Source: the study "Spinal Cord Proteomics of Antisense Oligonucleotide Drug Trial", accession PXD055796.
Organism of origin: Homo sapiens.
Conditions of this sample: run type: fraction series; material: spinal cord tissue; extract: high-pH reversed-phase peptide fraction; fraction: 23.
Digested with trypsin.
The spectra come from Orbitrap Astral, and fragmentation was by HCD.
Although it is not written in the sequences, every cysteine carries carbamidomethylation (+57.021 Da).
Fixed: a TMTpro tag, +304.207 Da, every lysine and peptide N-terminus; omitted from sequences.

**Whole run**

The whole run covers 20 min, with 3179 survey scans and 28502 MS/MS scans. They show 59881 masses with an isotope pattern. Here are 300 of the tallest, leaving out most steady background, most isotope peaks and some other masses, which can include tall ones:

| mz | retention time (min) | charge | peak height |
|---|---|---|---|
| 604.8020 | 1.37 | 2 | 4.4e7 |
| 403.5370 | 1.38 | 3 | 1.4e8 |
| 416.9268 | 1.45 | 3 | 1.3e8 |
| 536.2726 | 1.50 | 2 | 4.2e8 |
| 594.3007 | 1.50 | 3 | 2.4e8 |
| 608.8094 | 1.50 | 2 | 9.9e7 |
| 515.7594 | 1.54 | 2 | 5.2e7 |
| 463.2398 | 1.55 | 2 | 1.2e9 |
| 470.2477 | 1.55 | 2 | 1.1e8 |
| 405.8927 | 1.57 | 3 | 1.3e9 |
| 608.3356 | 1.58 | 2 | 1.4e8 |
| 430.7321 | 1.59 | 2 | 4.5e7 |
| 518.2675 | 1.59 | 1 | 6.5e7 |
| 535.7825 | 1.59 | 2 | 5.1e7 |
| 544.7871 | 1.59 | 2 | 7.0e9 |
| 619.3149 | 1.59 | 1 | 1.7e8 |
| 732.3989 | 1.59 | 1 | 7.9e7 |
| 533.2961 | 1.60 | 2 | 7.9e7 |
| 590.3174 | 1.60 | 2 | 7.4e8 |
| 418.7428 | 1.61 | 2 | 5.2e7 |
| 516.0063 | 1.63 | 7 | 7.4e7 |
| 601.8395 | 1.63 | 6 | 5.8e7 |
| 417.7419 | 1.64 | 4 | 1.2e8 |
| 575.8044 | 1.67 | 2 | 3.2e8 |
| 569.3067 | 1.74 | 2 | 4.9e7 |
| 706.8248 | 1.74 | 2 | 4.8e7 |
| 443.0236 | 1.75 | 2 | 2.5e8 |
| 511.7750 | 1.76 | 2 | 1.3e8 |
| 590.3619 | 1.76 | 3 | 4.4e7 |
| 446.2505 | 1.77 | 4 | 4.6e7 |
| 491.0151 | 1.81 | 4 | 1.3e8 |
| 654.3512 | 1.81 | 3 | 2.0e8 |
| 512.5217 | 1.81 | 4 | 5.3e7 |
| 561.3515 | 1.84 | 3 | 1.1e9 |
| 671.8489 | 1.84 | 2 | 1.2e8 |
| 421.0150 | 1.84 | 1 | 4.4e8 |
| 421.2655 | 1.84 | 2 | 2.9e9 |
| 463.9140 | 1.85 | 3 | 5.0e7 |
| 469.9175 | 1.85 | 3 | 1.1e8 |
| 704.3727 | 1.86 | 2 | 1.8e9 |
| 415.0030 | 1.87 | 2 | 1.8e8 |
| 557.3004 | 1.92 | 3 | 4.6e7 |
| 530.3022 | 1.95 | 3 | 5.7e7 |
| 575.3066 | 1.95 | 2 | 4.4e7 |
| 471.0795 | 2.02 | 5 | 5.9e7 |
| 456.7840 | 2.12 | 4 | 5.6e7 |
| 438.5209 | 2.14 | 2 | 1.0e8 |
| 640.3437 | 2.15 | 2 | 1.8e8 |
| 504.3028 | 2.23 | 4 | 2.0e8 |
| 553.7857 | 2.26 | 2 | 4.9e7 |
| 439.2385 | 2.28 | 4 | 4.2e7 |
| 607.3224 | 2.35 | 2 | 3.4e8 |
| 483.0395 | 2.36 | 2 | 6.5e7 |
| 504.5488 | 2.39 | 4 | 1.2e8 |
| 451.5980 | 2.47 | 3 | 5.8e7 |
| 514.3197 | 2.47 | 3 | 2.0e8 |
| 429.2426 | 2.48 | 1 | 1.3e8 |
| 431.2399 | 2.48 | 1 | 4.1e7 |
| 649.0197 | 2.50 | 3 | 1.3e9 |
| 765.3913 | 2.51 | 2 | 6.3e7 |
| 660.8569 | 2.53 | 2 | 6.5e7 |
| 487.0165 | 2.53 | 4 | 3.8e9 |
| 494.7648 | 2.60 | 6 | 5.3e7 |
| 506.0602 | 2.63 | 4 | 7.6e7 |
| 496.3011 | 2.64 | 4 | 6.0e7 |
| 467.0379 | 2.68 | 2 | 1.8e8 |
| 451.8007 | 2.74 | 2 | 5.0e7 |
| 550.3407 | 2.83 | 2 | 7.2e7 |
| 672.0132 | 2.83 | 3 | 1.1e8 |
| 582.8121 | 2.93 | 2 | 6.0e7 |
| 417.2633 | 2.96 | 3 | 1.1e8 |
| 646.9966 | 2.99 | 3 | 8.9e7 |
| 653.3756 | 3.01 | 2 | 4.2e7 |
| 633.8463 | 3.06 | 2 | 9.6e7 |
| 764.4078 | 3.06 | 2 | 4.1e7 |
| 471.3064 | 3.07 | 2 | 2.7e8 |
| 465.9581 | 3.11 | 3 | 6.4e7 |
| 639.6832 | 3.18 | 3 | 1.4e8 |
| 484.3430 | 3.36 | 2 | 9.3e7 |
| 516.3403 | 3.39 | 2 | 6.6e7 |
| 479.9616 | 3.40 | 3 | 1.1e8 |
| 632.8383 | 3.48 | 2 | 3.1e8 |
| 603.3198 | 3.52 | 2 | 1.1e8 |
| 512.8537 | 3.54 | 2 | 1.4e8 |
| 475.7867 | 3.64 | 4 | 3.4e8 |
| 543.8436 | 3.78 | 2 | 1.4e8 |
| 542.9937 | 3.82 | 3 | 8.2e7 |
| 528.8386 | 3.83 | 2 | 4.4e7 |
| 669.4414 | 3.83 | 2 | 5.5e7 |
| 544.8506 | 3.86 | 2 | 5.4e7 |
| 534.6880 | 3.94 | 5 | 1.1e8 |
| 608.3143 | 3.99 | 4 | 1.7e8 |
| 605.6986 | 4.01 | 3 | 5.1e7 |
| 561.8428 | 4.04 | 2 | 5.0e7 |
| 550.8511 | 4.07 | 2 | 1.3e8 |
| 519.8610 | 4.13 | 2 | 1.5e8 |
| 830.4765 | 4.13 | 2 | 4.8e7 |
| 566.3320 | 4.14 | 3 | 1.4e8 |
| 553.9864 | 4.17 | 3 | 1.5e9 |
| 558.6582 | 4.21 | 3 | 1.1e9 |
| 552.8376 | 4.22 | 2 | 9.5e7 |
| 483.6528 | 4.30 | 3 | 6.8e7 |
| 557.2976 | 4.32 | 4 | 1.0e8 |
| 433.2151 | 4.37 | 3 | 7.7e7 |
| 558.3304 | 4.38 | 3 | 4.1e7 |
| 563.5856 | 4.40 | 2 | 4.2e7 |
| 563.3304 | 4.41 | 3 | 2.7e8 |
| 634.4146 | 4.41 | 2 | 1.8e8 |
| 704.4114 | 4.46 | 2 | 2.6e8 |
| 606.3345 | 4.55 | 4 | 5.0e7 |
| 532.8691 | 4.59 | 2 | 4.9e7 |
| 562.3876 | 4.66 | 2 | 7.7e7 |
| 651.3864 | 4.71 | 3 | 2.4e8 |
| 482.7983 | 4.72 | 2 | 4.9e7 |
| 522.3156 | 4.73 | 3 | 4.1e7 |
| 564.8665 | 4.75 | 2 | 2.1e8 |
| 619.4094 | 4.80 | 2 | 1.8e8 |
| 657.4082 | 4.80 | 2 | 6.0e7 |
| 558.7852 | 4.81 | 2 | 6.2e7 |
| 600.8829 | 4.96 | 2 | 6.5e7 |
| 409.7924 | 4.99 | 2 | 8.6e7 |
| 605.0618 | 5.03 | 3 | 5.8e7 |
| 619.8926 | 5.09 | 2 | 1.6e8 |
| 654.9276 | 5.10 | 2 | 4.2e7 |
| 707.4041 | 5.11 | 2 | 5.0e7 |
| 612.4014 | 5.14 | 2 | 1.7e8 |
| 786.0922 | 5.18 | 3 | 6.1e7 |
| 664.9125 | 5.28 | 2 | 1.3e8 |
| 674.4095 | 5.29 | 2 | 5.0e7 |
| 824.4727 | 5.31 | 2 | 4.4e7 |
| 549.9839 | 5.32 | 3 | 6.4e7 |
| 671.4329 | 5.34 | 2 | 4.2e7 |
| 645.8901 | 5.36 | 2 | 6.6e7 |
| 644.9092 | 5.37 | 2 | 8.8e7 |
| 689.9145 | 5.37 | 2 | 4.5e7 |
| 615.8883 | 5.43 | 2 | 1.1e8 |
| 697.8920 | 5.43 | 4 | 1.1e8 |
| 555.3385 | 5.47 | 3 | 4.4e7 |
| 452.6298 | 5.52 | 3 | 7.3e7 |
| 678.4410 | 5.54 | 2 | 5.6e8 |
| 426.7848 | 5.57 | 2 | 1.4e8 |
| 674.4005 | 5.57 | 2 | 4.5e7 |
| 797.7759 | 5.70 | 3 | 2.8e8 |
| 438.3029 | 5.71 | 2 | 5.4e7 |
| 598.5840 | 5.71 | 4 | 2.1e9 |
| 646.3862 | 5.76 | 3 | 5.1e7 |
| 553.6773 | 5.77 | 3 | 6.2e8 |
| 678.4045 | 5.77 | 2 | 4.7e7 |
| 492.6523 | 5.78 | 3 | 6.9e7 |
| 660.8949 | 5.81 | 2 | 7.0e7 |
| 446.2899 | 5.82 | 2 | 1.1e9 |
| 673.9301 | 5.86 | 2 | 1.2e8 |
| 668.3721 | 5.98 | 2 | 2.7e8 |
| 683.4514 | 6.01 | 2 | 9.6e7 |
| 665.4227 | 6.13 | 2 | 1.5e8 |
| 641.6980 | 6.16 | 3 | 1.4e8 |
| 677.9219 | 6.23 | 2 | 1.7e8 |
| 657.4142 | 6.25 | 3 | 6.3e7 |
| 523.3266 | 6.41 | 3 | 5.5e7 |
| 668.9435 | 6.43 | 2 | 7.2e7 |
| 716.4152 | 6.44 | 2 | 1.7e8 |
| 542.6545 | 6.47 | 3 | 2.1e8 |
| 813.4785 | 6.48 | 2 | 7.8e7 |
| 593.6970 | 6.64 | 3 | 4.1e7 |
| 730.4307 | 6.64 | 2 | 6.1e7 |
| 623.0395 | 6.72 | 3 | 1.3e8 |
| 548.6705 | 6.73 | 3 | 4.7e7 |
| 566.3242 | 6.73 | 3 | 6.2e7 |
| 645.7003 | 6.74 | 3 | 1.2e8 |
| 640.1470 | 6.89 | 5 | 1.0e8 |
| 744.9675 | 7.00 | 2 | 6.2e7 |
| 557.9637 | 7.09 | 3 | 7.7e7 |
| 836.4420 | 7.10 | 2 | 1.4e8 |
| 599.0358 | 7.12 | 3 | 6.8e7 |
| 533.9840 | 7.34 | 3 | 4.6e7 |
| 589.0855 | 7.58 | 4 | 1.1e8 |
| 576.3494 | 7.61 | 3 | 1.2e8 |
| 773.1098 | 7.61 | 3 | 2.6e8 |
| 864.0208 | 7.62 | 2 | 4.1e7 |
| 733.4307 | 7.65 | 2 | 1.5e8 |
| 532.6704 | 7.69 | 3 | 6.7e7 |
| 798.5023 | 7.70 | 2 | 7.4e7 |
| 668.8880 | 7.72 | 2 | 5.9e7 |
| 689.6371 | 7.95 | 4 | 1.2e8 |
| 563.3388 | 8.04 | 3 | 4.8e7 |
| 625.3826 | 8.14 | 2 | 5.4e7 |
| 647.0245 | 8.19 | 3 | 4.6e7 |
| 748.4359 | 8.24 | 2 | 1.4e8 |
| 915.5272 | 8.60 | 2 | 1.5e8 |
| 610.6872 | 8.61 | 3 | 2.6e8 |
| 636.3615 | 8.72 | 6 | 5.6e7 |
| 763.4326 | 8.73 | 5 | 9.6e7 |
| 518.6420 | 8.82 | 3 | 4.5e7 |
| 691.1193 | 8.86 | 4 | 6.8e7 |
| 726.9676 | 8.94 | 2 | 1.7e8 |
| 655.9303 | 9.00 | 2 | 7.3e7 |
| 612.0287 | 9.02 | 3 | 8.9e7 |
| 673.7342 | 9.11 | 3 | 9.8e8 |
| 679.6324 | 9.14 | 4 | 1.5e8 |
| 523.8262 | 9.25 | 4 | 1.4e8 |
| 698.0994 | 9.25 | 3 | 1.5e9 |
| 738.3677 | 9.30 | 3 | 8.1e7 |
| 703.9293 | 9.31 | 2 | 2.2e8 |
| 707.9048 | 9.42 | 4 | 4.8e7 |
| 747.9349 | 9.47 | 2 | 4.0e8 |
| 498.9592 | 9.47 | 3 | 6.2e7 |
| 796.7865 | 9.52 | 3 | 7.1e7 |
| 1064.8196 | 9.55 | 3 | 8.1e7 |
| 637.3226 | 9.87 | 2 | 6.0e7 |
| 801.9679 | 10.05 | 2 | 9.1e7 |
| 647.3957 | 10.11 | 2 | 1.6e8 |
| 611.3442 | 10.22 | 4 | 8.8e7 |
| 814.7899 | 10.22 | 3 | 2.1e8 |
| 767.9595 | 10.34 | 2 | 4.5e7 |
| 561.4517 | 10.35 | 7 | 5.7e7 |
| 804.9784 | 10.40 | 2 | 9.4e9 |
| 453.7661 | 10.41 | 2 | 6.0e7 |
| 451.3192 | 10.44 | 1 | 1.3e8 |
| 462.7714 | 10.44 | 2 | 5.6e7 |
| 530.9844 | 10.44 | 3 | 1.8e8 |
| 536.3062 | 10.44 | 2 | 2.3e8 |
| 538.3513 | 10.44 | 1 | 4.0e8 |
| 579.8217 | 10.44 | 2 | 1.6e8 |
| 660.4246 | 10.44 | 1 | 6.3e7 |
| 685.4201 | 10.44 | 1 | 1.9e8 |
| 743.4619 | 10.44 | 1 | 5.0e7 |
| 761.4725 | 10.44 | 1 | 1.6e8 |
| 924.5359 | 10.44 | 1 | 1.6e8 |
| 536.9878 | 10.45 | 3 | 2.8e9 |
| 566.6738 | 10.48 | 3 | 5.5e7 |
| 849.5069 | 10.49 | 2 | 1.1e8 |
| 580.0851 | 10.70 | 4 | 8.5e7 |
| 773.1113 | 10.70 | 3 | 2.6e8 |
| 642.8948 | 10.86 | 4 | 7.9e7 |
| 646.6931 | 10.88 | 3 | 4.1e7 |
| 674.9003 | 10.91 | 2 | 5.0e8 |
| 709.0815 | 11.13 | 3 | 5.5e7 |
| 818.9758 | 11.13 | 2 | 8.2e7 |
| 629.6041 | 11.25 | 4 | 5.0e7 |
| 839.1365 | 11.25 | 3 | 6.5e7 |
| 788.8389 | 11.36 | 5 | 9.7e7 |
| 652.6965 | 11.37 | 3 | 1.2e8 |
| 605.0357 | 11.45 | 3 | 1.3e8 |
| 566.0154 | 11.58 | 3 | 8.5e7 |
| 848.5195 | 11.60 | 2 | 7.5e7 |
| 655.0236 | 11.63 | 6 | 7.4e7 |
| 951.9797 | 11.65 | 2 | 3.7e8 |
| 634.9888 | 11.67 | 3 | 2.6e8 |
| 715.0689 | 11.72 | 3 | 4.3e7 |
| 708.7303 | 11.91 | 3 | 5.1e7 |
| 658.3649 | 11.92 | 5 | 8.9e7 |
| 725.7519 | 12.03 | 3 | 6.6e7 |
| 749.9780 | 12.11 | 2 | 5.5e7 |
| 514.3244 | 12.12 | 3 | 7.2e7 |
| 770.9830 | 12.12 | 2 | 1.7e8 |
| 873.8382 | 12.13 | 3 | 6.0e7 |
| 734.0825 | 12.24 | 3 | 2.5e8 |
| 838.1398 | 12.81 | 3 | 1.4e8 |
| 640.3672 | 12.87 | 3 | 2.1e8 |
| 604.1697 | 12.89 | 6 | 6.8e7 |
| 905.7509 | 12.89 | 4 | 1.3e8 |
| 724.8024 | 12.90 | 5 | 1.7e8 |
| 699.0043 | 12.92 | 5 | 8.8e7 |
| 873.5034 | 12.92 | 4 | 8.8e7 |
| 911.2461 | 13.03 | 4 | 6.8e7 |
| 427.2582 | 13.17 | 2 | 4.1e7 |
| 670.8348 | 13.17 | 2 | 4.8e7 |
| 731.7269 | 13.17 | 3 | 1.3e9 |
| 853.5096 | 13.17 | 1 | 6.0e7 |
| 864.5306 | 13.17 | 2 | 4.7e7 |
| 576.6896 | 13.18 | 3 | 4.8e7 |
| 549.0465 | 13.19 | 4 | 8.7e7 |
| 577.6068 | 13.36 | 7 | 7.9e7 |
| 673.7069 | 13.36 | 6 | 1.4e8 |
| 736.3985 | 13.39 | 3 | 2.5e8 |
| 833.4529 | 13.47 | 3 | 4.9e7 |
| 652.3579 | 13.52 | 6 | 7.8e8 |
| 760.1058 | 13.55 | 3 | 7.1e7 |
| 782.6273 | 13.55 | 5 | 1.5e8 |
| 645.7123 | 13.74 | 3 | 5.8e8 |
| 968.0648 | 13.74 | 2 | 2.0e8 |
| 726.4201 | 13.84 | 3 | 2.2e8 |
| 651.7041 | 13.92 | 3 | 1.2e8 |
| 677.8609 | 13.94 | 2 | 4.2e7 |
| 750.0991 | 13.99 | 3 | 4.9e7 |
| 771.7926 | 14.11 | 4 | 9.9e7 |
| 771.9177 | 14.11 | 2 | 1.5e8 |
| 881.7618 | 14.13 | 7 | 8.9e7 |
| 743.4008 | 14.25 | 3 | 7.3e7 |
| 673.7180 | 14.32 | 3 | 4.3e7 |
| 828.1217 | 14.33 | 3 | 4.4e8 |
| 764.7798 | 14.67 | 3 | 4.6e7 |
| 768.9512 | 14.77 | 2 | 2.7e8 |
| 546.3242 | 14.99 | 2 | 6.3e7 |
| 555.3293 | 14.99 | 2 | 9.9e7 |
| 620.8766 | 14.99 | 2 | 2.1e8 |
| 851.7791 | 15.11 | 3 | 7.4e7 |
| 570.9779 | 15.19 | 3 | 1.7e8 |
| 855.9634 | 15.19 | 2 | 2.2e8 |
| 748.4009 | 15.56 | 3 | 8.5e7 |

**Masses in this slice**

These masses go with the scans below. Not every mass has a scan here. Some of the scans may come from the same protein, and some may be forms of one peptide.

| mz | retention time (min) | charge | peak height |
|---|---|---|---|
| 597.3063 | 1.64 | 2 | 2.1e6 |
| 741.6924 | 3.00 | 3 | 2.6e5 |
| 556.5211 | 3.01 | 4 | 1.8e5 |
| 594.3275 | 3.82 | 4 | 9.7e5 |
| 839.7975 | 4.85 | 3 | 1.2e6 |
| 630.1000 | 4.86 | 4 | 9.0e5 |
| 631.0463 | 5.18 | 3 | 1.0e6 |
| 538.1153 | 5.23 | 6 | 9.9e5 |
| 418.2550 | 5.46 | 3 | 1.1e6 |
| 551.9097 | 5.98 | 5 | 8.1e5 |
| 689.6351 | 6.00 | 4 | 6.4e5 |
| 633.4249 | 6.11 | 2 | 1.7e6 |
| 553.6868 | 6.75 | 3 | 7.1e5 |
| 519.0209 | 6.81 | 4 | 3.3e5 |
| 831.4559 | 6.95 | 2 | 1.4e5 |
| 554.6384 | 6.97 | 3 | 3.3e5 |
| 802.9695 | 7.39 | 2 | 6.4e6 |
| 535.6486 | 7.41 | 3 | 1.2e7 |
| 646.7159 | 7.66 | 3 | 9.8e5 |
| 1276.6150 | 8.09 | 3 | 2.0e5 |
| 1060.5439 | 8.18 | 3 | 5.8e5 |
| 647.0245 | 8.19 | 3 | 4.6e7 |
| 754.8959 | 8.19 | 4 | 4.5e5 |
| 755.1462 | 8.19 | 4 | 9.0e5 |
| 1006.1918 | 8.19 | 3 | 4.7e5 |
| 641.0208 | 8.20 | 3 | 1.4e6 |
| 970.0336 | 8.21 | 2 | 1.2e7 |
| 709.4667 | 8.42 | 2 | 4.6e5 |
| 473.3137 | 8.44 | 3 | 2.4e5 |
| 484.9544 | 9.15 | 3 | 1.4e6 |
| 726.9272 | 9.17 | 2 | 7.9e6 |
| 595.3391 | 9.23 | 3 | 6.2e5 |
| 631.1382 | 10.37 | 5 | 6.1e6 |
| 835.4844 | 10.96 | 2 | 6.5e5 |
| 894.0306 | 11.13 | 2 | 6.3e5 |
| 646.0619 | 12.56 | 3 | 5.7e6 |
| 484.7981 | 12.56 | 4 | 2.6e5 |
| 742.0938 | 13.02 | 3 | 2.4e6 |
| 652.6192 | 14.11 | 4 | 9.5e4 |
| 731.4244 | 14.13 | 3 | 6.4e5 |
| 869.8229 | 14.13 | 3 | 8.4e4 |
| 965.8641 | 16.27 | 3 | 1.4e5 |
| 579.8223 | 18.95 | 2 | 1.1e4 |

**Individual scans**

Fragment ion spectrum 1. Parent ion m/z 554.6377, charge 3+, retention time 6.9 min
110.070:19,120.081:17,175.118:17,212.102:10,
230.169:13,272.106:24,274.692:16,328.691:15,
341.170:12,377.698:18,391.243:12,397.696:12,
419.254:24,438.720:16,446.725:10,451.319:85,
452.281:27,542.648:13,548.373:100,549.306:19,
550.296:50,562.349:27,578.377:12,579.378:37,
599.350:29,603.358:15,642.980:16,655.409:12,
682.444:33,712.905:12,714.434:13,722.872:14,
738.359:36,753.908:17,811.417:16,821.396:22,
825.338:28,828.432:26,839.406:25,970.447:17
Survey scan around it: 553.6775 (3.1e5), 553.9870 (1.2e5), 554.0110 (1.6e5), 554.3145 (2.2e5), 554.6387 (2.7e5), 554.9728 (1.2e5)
Annotation: 451.319 [y1], 579.378 [y2], 419.254 [b1], 550.296 [b2], 738.359 [b4], 839.406 [b5], 970.447 [b6], 562.349 [y2-NH3], 821.396 [b5-H2O], 811.417 [a5]
Call: NMMGTMIQK (99%)

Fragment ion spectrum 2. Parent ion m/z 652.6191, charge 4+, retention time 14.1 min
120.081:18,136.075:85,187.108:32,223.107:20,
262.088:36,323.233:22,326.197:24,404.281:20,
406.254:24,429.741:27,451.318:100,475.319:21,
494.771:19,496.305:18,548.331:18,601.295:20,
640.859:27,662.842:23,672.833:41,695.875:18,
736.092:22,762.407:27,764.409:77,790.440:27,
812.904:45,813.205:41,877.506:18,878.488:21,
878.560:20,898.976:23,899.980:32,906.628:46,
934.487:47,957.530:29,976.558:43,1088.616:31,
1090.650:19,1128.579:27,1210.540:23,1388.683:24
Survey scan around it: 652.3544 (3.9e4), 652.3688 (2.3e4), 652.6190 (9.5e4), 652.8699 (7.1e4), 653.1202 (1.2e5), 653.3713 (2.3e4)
Annotation: 451.318 [y1], 404.281 [b1], 475.319 [b2], 764.409 [b5], 976.558 [b7], 136.075 [immonium Y]
Call: VASSDLVNM(ox)GISVVSYTLK (90%)

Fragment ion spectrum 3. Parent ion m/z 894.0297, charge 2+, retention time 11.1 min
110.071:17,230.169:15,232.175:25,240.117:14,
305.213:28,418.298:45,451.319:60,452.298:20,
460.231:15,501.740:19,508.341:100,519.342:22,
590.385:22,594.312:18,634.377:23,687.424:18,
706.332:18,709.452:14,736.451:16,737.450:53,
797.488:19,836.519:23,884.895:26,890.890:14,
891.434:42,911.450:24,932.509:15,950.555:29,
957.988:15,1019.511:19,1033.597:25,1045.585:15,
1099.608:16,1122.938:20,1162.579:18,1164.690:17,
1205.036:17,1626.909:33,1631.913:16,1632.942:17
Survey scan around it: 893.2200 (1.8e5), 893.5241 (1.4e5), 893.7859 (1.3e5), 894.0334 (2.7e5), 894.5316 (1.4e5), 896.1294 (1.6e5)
Annotation: 451.319 [y1], 508.341 [y2], 736.451 [y4], 418.298 [b1], 519.342 [b2], 590.385 [b3], 737.450 [b4], 836.519 [b5], 950.555 [b6], 1164.690 [b8], 1033.597 [b7-H2O], 709.452 [a4], 305.213 [whole tag]
Call: LTAFVNTLN(deam)GK (99%)

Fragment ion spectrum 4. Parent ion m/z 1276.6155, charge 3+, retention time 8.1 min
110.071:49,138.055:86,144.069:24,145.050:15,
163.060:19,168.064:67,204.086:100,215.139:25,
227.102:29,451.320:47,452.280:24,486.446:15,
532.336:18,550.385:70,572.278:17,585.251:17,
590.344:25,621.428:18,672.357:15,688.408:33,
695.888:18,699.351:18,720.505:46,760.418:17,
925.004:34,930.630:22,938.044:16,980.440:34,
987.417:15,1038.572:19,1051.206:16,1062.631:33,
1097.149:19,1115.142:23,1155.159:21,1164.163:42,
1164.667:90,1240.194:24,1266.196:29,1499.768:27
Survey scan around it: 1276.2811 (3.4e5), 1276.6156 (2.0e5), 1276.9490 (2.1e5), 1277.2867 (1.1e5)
Annotation: 451.320 [y1], 550.385 [y2], 621.428 [y3], 720.505 [y4], 930.630 [y6], 452.280 [b1], 688.408 [b3], 138.055 [ox HexNAc fragment], 168.064 [ox HexNAc-2H2O], 204.086 [ox HexNAc], 1062.631 [Y0²⁺], 1164.163 [Y1²⁺], 110.071 [immonium H], 1164.667 [Y1²⁺ iso1]
Call: FHVN(HexNAc2Hex8)YTQPLVAVK picked at isotope +1 (90%)

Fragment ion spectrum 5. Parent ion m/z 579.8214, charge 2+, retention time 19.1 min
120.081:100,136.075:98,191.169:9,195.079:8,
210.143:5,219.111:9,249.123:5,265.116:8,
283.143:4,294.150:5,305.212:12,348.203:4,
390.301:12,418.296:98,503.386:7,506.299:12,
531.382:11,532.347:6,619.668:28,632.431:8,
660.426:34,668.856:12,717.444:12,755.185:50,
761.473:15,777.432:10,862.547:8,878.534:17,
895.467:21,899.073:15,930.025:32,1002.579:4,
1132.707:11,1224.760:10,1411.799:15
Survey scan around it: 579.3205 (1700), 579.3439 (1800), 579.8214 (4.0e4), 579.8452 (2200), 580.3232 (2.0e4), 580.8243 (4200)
Annotation: no assignments
Call: no peptide assigned

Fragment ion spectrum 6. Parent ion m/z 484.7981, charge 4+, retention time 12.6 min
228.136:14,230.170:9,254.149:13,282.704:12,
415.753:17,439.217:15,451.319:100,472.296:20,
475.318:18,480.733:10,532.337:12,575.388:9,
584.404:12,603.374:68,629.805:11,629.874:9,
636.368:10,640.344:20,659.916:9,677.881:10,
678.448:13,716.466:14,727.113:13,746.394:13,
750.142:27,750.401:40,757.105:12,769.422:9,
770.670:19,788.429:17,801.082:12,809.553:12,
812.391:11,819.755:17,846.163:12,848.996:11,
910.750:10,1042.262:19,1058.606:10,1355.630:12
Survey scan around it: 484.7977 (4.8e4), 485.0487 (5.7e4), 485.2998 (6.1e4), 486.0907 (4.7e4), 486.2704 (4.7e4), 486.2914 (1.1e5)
Annotation: 451.319 [y1], 282.704 [y2²⁺], 678.448 [y3], 475.318 [b2], 603.374 [b3], 716.466 [b4], 1058.606 [b7], 575.388 [a3]
Call: LGQLNIDISNIK (99%)

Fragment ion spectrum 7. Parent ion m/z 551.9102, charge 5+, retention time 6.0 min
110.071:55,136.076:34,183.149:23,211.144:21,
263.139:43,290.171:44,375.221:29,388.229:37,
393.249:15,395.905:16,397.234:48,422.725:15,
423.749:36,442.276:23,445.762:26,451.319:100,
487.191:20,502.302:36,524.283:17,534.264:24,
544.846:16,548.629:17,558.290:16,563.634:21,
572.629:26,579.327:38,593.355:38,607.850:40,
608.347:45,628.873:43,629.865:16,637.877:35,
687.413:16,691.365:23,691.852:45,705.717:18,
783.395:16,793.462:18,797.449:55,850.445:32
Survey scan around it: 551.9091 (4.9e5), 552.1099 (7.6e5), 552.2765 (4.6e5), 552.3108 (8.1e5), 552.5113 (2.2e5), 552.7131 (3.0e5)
Annotation: 451.319 [y1], 797.449 [y4], 691.852 [y9²⁺], 442.276 [b1], 579.327 [b2], 290.171 [b2²⁺], 793.462 [b4], 397.234 [b4²⁺], 445.762 [b5²⁺], 502.302 [b6²⁺], 637.877 [b9²⁺], 687.413 [b10²⁺], 388.229 [b4-H2O²⁺], 593.355 [b8-H2O²⁺], 628.873 [b9-H2O²⁺], 183.149 [internal-PL-CO], 211.144 [internal-PL], 263.139 [internal-VY], 487.191 [internal-YEGH], 110.071 [immonium H], 136.076 [immonium Y]
Call: HHITPLLSAVYEGHVSCVK (99%)

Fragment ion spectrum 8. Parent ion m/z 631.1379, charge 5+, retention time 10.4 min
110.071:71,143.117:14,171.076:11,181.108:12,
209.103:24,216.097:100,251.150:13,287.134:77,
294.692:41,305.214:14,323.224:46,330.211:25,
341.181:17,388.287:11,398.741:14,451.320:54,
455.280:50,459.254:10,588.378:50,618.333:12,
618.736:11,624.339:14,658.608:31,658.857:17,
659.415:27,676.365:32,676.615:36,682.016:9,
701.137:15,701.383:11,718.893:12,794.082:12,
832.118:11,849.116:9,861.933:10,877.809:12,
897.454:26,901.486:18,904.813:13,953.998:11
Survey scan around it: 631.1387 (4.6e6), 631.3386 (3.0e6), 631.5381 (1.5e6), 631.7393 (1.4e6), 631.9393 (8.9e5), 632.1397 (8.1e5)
Annotation: 451.320 [y1], 588.378 [y2], 294.692 [y2²⁺], 659.415 [y3], 330.211 [y3²⁺], 459.254 [y5²⁺], 718.893 [y10²⁺], 110.071 [immonium H], 305.214 [whole tag]
Call: VRDQLGQ(deam)ELEELTASLFEEAHK (20%); else VRDQ(deam)LGQELEELTASLFEEAHK (15%); else VRDQLGQELEELTASLFEEAHK picked at isotope +1 (5%)
A deamidated peptide is hard to tell from a heavier isotope of the unmodified one.

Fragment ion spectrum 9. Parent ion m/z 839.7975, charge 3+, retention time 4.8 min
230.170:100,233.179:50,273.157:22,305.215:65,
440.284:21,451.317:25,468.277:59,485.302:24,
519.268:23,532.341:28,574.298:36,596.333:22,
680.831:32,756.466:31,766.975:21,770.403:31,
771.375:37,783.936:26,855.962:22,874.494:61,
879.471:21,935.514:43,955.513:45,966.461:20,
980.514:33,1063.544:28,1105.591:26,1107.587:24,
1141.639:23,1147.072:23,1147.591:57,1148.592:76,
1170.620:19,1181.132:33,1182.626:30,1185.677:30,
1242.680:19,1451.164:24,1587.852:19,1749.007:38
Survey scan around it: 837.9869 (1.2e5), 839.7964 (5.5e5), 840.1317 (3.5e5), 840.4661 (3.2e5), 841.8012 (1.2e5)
Annotation: 451.317 [y1], 935.514 [y5], 1147.591 [y7], 574.298 [y7²⁺], 874.494 [y10²⁺], 468.277 [b1], 596.333 [b2], 770.403 [b4], 440.284 [a1], 305.215 [whole tag], 1148.592 [y7 iso1]
Call: YQSSPAKPDSSFYK (90%)

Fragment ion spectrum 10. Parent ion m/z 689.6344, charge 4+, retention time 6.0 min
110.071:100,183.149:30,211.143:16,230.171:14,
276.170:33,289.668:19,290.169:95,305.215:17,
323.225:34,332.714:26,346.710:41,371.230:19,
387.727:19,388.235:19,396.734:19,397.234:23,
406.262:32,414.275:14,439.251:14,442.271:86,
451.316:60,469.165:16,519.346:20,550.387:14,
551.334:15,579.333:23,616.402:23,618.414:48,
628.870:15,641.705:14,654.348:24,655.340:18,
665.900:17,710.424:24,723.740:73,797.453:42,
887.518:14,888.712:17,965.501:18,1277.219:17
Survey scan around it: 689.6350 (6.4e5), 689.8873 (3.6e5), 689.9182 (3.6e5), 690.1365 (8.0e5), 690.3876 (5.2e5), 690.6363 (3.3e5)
The same neutral mass as scan 7, at another charge and at about the same time. Recurring here: that scan's b1, b2, b2²⁺, b4²⁺, y1 and y4.
Annotation: 451.316 [y1], 550.387 [y2], 710.424 [y3], 797.453 [y4], 442.271 [b1], 579.333 [b2], 290.169 [b2²⁺], 346.710 [b3²⁺], 397.234 [b4²⁺], 388.235 [b4-H2O²⁺], 628.870 [b9-H2O²⁺], 414.275 [a1], 551.334 [a2], 183.149 [internal-PL-CO], 211.143 [internal-PL], 371.230 [internal-LSAV], 110.071 [immonium H], 305.215 [whole tag]
Call: HHITPLLSAVYEGHVSCVK (90%)

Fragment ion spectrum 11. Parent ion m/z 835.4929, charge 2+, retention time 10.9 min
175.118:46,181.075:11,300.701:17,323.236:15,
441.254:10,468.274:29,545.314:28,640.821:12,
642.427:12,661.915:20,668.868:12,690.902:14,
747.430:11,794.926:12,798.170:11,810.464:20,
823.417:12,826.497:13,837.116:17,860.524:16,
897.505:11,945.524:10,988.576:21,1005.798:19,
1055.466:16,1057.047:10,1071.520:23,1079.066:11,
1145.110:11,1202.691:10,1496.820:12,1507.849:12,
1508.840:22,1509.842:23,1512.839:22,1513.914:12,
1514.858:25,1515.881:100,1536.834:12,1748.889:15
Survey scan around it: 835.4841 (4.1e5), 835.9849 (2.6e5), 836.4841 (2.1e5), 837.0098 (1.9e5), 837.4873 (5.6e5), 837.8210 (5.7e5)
Annotation: 175.118 [y1], 747.430 [y7], 860.524 [y8], 988.576 [y9], 1202.691 [y11], 468.274 [b1], 810.464 [b4], 826.497 [p-H2O²⁺]
Call: YTIQLTTLSGLR (90%)

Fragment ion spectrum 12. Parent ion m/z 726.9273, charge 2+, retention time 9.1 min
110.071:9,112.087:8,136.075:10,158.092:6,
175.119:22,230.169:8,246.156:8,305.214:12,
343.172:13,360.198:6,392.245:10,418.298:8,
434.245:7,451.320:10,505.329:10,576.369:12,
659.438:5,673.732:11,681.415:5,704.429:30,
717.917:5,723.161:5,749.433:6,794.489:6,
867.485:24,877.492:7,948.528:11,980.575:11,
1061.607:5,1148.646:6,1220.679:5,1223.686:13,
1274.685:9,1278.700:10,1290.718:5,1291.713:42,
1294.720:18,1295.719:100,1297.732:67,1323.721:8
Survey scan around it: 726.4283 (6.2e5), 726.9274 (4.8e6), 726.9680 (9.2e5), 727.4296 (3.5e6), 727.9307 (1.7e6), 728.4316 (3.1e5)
Annotation: 175.119 [y1], 246.156 [y2], 360.198 [y3], 749.433 [y6], 877.492 [y7], 948.528 [y8], 1061.607 [y9], 392.245 [b1], 505.329 [b2], 576.369 [b3], 704.429 [b4], 867.485 [b5], 980.575 [b6], 158.092 [y1-NH3], 343.172 [y3-NH3], 717.917 [p-H2O²⁺], 112.087 [immonium R-NH3], 136.075 [immonium Y], 305.214 [whole tag]
Call: SLAQYLINAR (99%)

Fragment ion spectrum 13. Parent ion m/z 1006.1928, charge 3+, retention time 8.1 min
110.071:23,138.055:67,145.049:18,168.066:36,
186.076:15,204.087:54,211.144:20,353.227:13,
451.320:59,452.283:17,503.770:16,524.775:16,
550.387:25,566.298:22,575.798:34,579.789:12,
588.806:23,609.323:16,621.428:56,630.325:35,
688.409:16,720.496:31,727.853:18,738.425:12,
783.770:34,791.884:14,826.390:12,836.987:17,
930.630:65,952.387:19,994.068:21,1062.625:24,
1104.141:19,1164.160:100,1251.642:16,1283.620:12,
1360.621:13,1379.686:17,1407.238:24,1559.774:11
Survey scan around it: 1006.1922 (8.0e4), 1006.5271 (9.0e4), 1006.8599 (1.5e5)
Annotation: 451.320 [y1], 550.387 [y2], 621.428 [y3], 720.496 [y4], 930.630 [y6], 836.987 [y12²⁺], 452.283 [b1], 688.409 [b3], 524.775 [b6-H2O²⁺], 588.806 [b7-H2O²⁺], 138.055 [ox HexNAc fragment], 168.066 [ox HexNAc-2H2O], 186.076 [ox HexNAc-H2O], 204.087 [ox HexNAc], 1062.625 [Y0²⁺], 1164.160 [Y1²⁺], 211.144 [internal-PL], 110.071 [immonium H]
Call: FHVN(HexNAc2Hex3)YTQPLVAVK (90%)

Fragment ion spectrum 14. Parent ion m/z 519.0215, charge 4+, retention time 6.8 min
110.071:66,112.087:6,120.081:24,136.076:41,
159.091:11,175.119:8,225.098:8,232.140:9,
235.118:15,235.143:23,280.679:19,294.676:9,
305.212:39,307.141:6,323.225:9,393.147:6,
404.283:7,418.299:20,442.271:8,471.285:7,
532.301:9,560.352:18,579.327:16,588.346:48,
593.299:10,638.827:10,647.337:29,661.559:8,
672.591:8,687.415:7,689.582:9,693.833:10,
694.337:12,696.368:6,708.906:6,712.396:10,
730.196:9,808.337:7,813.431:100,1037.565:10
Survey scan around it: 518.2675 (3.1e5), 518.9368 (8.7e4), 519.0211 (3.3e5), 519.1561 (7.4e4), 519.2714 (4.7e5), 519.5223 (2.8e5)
Annotation: 175.119 [y1], 232.140 [y2], 579.327 [y5], 813.431 [y7], 693.833 [y12²⁺], 588.346 [b2], 687.415 [b3], 560.352 [a2], 225.098 [internal-SH], 235.118 [internal-HP], 110.071 [immonium H], 112.087 [immonium R-NH3], 120.081 [immonium F], 136.076 [immonium Y], 159.091 [immonium W], 305.212 [whole tag], 694.337 [y12²⁺ iso1]
Call: PWVSDFSHPHYLAGR (75%)

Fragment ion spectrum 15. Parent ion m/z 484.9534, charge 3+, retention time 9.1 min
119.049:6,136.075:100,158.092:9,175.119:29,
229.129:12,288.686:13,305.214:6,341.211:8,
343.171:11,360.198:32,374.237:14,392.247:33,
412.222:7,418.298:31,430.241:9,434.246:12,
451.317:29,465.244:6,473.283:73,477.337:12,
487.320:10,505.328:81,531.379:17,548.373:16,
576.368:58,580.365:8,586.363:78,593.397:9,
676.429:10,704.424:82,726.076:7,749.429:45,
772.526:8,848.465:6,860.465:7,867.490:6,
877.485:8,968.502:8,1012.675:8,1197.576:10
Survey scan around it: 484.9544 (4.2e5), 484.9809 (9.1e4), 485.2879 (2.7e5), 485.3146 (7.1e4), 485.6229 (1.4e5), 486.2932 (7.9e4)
Same neutral mass as scan 12, in a different charge state and at about the same time. The peaks in common include scan 12's b2, b3, b4, b5, y1, y3, y6 and y7.
Annotation: 175.119 [y1], 360.198 [y3], 473.283 [y4], 586.363 [y5], 749.429 [y6], 877.485 [y7], 392.247 [b1], 505.328 [b2], 576.368 [b3], 704.424 [b4], 867.490 [b5], 158.092 [y1-NH3], 229.129 [y2-NH3], 343.171 [y3-NH3], 860.465 [y7-NH3], 487.320 [b2-H2O], 477.337 [a2], 548.373 [a3], 676.429 [a4], 136.075 [immonium Y], 305.214 [whole tag]
Call: SLAQYLINAR (99%)

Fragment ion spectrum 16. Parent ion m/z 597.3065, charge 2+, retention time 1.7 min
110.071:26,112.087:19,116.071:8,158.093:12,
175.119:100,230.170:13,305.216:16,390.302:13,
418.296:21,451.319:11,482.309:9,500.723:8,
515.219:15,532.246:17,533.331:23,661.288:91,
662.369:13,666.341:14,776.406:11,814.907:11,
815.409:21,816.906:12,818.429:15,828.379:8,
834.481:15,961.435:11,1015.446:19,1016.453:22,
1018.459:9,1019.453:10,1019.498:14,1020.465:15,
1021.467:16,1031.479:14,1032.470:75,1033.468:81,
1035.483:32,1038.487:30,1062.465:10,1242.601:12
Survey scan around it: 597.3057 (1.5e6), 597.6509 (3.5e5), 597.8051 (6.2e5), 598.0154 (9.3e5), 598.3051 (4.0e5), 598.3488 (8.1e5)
Annotation: 175.119 [y1], 532.246 [y4], 661.288 [y5], 418.296 [b1], 533.331 [b2], 662.369 [b3], 776.406 [b4], 1019.498 [b6], 158.093 [y1-NH3], 515.219 [y4-NH3], 390.302 [a1], 112.087 [immonium R-NH3], 305.216 [whole tag]
Call: IDENQDR (98%)

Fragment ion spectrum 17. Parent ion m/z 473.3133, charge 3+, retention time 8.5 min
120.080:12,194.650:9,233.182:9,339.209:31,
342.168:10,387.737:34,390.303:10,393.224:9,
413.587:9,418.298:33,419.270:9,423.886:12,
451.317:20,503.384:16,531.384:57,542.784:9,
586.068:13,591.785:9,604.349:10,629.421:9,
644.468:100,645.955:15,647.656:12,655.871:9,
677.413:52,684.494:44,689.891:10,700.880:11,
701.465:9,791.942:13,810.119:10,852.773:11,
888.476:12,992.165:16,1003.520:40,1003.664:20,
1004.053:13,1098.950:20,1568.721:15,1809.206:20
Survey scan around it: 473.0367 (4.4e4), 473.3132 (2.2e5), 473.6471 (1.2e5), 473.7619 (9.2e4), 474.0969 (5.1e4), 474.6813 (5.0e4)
Annotation: 451.317 [y1], 677.413 [y3], 339.209 [y3²⁺], 387.737 [y4²⁺], 418.298 [b1], 531.384 [b2], 644.468 [b3], 390.303 [a1], 503.384 [a2]
Call: IILPPEK (98%)

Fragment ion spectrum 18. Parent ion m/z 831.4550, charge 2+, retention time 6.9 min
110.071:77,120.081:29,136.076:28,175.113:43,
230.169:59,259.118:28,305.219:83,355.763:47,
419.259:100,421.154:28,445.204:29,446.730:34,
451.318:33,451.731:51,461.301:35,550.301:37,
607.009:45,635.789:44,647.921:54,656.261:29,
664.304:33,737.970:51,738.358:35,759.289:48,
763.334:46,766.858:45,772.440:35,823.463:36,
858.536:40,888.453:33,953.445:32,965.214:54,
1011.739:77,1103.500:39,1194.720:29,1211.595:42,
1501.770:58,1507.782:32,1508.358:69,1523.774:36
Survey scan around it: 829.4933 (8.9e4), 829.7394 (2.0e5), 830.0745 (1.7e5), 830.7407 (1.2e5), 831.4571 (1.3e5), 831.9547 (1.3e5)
Same neutral mass as scan 1, in a different charge state and at about the same time. Shared peaks include that scan's b1, b2, b4 and y1.
Annotation: 451.318 [y1], 419.259 [b1], 550.301 [b2], 738.358 [b4], 1211.595 [b8]
Call: NMMGTMIQK (70%)

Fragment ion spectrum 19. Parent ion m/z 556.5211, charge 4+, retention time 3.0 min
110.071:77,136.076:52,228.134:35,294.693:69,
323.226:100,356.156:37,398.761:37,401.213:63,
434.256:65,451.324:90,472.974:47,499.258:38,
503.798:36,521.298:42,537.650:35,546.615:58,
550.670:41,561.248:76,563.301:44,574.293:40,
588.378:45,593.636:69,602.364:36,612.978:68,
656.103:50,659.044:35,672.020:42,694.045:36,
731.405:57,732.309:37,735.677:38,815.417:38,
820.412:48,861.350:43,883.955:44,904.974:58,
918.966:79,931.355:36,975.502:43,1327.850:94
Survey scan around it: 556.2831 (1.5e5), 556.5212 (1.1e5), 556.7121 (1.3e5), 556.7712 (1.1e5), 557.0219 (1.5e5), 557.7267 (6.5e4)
Annotation: 401.213 [y3], 561.248 [y4], 732.309 [y6], 861.350 [y7], 434.256 [b1], 563.301 [b2], 931.355 [y8-NH3]
Call: EESGARIN(deam)ISEGNCPER (65%)

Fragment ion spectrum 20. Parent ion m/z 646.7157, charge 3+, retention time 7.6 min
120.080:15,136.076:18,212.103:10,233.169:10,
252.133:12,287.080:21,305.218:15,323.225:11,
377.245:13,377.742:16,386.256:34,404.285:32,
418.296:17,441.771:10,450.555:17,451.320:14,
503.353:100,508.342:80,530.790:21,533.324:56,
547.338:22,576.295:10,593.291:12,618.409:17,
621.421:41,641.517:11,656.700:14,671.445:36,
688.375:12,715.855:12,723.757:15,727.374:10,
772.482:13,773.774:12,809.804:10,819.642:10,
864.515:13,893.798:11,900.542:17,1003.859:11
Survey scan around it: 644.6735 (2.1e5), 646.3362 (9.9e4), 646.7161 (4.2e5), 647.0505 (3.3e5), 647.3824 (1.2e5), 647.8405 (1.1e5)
Annotation: 451.320 [y1], 508.342 [y2], 621.421 [y3], 404.285 [b1], 503.353 [b2], 671.445 [b4], 772.482 [b5], 900.542 [b6]
Call: VVPATQCGSLIGK (99%)

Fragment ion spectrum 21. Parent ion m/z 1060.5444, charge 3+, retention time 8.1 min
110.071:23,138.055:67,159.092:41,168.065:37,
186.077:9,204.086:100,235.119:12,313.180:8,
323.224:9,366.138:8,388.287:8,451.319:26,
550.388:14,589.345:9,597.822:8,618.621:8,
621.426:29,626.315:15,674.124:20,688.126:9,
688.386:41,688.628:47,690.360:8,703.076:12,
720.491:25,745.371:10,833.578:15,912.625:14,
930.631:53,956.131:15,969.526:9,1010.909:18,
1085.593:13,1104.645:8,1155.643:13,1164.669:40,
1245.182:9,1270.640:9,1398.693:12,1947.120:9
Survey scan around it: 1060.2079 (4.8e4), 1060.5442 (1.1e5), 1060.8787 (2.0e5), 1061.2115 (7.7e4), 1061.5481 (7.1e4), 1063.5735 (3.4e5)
Annotation: no assignments
Call: no peptide assigned

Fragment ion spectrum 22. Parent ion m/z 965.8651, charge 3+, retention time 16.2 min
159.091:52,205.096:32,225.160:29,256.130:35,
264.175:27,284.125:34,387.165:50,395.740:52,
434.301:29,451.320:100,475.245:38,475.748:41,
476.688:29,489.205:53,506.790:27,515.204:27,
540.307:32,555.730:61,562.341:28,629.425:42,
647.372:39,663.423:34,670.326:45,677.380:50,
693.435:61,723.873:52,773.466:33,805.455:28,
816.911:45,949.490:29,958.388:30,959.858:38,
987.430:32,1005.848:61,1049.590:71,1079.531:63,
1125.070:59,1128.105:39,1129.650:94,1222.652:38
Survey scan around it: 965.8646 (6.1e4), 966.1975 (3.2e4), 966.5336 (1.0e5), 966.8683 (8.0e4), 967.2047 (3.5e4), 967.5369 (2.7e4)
Annotation: 451.320 [y1], 1129.650 [y8], 677.380 [b4], 1079.531 [b7], 434.301 [y1-NH3], 959.858 [p-H2O³⁺], 284.125 [internal-PEG]
Call: DGTVLCELINALYPEGQAPVK (60%)

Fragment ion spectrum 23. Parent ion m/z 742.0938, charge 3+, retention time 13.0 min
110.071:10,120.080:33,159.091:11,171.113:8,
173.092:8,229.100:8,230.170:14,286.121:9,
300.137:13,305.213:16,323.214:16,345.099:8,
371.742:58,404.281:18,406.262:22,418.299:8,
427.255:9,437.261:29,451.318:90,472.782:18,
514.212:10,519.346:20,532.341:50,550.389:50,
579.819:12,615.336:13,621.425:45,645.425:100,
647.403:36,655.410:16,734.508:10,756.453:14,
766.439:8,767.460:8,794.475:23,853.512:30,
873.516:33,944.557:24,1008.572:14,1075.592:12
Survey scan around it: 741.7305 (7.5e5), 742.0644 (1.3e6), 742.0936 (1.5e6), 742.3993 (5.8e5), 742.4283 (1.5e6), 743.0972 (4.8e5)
Annotation: 451.318 [y1], 550.389 [y2], 621.425 [y3], 734.508 [y4], 404.281 [b1], 532.341 [b2], 645.425 [b3], 873.516 [b5], 944.557 [b6], 1075.592 [b7], 171.113 [internal-AV], 173.092 [internal-TA], 229.100 [internal-PM], 300.137 [internal-PMA], 305.213 [whole tag]
Call: VQLPMAMTAENLAVK (99%)

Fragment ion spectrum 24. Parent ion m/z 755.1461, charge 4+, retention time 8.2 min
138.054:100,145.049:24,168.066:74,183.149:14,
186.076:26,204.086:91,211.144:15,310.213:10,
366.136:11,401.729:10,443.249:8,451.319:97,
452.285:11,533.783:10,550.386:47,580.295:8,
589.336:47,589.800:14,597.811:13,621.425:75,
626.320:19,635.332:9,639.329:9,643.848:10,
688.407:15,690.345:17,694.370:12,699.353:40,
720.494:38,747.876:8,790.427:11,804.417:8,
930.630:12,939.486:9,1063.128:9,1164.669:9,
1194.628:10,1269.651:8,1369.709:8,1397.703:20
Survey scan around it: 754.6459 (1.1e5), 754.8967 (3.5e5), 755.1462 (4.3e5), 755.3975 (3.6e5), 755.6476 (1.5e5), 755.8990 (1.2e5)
Annotation: no assignments
Call: not identified

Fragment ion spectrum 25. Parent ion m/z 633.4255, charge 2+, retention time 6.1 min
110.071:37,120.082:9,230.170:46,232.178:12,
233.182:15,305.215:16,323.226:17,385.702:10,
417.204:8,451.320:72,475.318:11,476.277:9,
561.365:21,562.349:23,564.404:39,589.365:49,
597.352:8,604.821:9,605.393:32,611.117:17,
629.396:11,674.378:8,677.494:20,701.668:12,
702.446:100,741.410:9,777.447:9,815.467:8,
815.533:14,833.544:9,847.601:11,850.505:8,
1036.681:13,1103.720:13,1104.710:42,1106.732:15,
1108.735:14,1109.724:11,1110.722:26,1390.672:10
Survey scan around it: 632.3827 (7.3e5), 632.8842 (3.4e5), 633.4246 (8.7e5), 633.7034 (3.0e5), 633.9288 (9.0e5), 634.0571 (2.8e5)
Annotation: 451.320 [y1], 564.404 [y2], 677.494 [y3], 847.601 [y5], 476.277 [b3], 589.365 [b4], 702.446 [b5], 815.533 [b6], 561.365 [a4], 305.215 [whole tag]
Call: GGGLIIK (98%)

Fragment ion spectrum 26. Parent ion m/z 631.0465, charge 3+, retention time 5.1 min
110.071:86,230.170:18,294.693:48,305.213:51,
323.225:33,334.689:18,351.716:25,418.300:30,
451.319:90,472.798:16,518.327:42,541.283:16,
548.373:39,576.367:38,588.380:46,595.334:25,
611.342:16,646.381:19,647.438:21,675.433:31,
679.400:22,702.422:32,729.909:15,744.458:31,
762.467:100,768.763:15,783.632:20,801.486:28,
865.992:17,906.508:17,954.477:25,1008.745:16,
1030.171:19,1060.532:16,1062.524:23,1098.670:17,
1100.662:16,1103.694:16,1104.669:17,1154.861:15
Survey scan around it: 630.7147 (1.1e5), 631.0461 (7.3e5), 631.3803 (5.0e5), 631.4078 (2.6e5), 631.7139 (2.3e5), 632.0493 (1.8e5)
Annotation: 451.319 [y1], 588.380 [y2], 294.693 [y2²⁺], 702.422 [y3], 351.716 [y3²⁺], 801.486 [y4], 418.300 [b1], 576.367 [b3], 675.433 [b4], 762.467 [b5], 744.458 [b5-H2O], 548.373 [a3], 647.438 [a4], 110.071 [immonium H], 305.213 [whole tag]
Call: LTGVSISQVNHK (99%)

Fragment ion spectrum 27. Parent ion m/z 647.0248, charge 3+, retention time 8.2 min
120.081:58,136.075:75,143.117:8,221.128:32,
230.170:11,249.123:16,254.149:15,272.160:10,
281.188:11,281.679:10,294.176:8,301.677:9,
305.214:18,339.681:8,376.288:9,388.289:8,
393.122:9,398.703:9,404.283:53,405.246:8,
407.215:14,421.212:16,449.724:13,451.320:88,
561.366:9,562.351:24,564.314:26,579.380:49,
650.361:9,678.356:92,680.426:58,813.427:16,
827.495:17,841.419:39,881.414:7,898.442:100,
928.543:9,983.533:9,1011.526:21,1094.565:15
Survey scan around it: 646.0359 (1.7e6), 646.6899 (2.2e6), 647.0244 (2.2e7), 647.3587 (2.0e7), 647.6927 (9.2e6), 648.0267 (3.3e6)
Annotation: 451.320 [y1], 579.380 [y2], 680.426 [y3], 827.495 [y4], 928.543 [y5], 404.283 [b1], 564.314 [b2], 678.356 [b3], 841.419 [b4], 898.442 [b5], 1011.526 [b6], 561.366 [y2-H2O], 562.351 [y2-NH3], 281.679 [y2-NH3²⁺], 405.246 [y4-H2O²⁺], 881.414 [b5-NH3], 1094.565 [b7-H2O], 376.288 [a1], 650.361 [a3], 813.427 [a4], 983.533 [a6], 221.128 [internal-TF-CO], 249.123 [internal-TF], 254.149 [internal-GLT-H2O], 272.160 [internal-GLT], 120.081 [immonium F], 136.075 [immonium Y], 305.214 [whole tag]
Call: VCNYGLTFTQK (99%)

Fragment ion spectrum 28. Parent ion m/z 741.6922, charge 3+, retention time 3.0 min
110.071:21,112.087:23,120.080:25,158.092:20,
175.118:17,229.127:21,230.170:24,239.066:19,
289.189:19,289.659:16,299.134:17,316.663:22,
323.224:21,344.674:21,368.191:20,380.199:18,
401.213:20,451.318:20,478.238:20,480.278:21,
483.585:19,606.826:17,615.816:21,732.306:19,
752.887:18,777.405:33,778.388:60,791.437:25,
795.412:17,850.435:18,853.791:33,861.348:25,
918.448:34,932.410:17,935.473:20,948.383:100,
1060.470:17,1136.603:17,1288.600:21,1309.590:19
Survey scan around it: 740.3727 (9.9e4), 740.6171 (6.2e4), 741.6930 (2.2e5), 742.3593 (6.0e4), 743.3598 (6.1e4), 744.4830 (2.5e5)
Annotation: 175.118 [y1], 401.213 [y3], 732.306 [y6], 861.348 [y7], 948.383 [y8], 778.388 [b5], 158.092 [y1-NH3], 112.087 [immonium R-NH3]
Call: EESGARIN(deam)ISEGNCPER (75%)

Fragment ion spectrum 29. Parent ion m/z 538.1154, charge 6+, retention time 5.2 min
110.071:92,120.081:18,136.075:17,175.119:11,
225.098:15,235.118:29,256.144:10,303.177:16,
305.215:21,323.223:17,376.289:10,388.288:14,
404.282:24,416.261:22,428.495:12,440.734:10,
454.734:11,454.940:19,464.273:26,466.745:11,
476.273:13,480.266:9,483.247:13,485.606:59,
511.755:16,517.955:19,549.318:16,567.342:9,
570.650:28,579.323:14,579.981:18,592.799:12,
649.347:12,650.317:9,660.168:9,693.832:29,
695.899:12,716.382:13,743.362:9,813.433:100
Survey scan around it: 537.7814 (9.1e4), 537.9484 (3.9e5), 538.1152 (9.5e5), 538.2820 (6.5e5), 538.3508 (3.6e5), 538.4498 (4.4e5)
Annotation: 175.119 [y1], 303.177 [y3], 416.261 [y4], 579.323 [y5], 716.382 [y6], 813.433 [y7], 592.799 [y10²⁺], 650.317 [y11²⁺], 693.832 [y12²⁺], 743.362 [y13²⁺], 404.282 [b1], 567.342 [b2], 454.734 [b5²⁺], 483.247 [b6²⁺], 511.755 [b7²⁺], 485.606 [b8³⁺], 517.955 [b9³⁺], 579.981 [b10³⁺], 376.289 [a1], 225.098 [internal-SH], 235.118 [internal-HP], 110.071 [immonium H], 120.081 [immonium F], 136.075 [immonium Y], 305.215 [whole tag]
Call: VYM(ox)GHGGKPWVSDFSHPHYLAGR picked at isotope +1 (95%)

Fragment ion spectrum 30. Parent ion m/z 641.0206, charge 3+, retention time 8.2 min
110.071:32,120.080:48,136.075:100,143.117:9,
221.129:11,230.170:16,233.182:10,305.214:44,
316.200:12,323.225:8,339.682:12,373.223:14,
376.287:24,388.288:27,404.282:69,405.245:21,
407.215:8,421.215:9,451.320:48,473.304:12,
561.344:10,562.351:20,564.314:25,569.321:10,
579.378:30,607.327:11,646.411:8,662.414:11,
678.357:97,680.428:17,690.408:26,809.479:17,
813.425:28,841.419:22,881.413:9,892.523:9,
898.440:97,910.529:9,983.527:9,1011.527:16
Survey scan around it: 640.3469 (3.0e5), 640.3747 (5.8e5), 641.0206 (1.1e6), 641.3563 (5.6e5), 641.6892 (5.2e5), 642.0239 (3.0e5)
Compared with scan 27, the neutral mass is about 18.01 Da lighter. The peaks in common include scan 27's b1, b2, b3, b4, b5, b6, y1 and y2. Shifted by that mass: scan 27's y3 to 662.414, y4 to 809.479, y5 to 910.529.
Annotation: 451.320 [y1], 579.378 [y2], 662.414 [y3], 809.479 [y4], 405.245 [y4²⁺], 910.529 [y5], 404.282 [b1], 564.314 [b2], 678.357 [b3], 841.419 [b4], 898.440 [b5], 1011.527 [b6], 562.351 [y2-NH3], 892.523 [y5-H2O], 881.413 [b5-NH3], 376.287 [a1], 813.425 [a4], 983.527 [a6], 120.080 [immonium F], 136.075 [immonium Y], 305.214 [whole tag]
Call: VCNYGLTFT(-h2o)QK (60%); else VCNYGLT(-h2o)FTQK (15%)
The site of the modification is ambiguous.

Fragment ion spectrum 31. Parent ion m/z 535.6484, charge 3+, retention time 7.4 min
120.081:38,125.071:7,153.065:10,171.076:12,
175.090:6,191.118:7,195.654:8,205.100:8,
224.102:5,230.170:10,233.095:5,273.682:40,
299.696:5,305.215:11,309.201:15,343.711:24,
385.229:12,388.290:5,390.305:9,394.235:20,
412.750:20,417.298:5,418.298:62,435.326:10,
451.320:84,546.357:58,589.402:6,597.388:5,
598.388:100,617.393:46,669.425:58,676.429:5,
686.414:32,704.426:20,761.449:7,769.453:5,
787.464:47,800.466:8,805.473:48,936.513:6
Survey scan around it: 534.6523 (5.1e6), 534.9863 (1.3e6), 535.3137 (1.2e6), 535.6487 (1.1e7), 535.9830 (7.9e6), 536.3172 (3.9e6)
Annotation: 451.320 [y1], 598.388 [y2], 299.696 [y2²⁺], 669.425 [y3], 800.466 [y4], 418.298 [b1], 546.357 [b2], 617.393 [b3], 704.426 [b4], 805.473 [b5], 936.513 [b6], 686.414 [b4-H2O], 787.464 [b5-H2O], 390.305 [a1], 589.402 [a3], 676.429 [a4], 205.100 [internal-TM-CO], 233.095 [internal-TM], 120.081 [immonium F], 305.215 [whole tag]
Call: IQASTMAFK (99%)

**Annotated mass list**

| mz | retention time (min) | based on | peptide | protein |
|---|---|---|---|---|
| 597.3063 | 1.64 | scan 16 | IDENQDR | CNDP2 |
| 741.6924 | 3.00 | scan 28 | EESGARIN(deam)ISEGNCPER (uncertain) | PCBP1 (or a close relative), if the peptide is right |
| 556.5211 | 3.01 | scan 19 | EESGARIN(deam)ISEGNCPER (uncertain) | PCBP1 (or a close relative), if the peptide is right |
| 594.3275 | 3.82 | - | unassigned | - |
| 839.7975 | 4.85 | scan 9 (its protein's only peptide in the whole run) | YQSSPAKPDSSFYK | SLC4A1 (rests on one peptide) |
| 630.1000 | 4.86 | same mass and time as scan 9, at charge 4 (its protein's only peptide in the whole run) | YQSSPAKPDSSFYK | SLC4A1 (rests on one peptide) |
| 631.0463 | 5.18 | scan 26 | LTGVSISQVNHK | FLOT1 |
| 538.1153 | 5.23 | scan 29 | VYM(ox)GHGGKPWVSDFSHPHYLAGR picked at isotope +1 | CNDP2 |
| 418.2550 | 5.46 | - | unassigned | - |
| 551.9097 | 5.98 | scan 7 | HHITPLLSAVYEGHVSCVK | MTPN |
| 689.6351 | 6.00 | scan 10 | HHITPLLSAVYEGHVSCVK | MTPN |
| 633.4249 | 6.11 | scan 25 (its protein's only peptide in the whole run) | GGGLIIK | BBS1 (rests on one peptide) |
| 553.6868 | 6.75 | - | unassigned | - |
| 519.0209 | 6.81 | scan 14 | PWVSDFSHPHYLAGR (uncertain) | CNDP2, if the peptide is right |
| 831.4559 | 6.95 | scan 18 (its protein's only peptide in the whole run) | NMMGTMIQK (uncertain) | NFKB2, if the peptide is right (rests on one peptide) |
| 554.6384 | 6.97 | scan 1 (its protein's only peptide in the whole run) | NMMGTMIQK | NFKB2 (rests on one peptide) |
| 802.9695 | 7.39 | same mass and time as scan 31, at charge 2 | IQASTMAFK | TAGLN2 |
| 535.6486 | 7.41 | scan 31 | IQASTMAFK | TAGLN2 |
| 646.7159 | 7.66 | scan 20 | VVPATQCGSLIGK | PCBP1 |
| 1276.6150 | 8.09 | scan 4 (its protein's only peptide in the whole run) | FHVN(HexNAc2Hex8)YTQPLVAVK picked at isotope +1 | ATP1B2 (rests on one peptide) |
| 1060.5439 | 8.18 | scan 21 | unassigned | - |
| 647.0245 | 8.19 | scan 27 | VCNYGLTFTQK | VDAC3 |
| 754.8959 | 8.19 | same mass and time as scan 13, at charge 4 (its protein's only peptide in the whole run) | FHVN(HexNAc2Hex3)YTQPLVAVK | ATP1B2 (rests on one peptide) |
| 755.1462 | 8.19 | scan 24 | unassigned | - |
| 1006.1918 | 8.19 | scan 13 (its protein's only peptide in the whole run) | FHVN(HexNAc2Hex3)YTQPLVAVK | ATP1B2 (rests on one peptide) |
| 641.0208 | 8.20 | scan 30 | VCNYGLTFT(-h2o)QK (uncertain) | VDAC3, if the peptide is right |
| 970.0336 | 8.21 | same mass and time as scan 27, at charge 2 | VCNYGLTFTQK | VDAC3 |
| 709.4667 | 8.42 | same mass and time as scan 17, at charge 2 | IILPPEK | TUFM |
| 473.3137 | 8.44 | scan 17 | IILPPEK | TUFM |
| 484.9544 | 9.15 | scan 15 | SLAQYLINAR | PCBP1 (or a close relative) |
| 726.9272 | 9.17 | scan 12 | SLAQYLINAR | PCBP1 (or a close relative) |
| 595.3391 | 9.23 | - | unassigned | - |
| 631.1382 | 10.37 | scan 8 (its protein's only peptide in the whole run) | VRDQLGQ(deam)ELEELTASLFEEAHK (only a guess) | RAB3IP, if the peptide is right (rests on one peptide) |
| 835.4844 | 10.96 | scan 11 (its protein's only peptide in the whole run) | YTIQLTTLSGLR | SNED1 (rests on one peptide) |
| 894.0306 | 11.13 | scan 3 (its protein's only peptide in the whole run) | LTAFVNTLN(deam)GK | PSMD4 (or a close relative) (rests on one peptide) |
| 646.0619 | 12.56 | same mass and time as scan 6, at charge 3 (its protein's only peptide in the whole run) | LGQLNIDISNIK | GK (rests on one peptide) |
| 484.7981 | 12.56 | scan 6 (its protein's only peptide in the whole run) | LGQLNIDISNIK | GK (rests on one peptide) |
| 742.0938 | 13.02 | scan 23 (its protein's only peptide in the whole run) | VQLPMAMTAENLAVK | ACAA2 (rests on one peptide) |
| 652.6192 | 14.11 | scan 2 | VASSDLVNM(ox)GISVVSYTLK | FLOT1 |
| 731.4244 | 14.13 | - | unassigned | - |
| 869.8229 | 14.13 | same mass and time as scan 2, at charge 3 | VASSDLVNM(ox)GISVVSYTLK | FLOT1 |
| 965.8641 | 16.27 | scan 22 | DGTVLCELINALYPEGQAPVK (uncertain) | TAGLN2, if the peptide is right |
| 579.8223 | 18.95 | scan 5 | unassigned | - |

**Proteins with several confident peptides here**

- Scans 2 and 26: 2 peptides of Flotillin-1 (FLOT1, O75955). These scans cover residues 134-152 and 411-422 of its 427 residues.
- Scans 12, 15 and 20: 2 peptides of Poly(rC)-binding protein 1 (PCBP1, Q15365). These scans cover residues 103-115 and 337-346 of its 356 residues. 1 of the peptides could also come from a close relative. Scans 19 and 28 may belong here too.
- Scans 16 and 29: 2 peptides of Cytosolic non-specific dipeptidase (CNDP2, Q96KP4). These scans cover residues 11-17 and 376-398 of its 475 residues. Scan 14 may belong here too.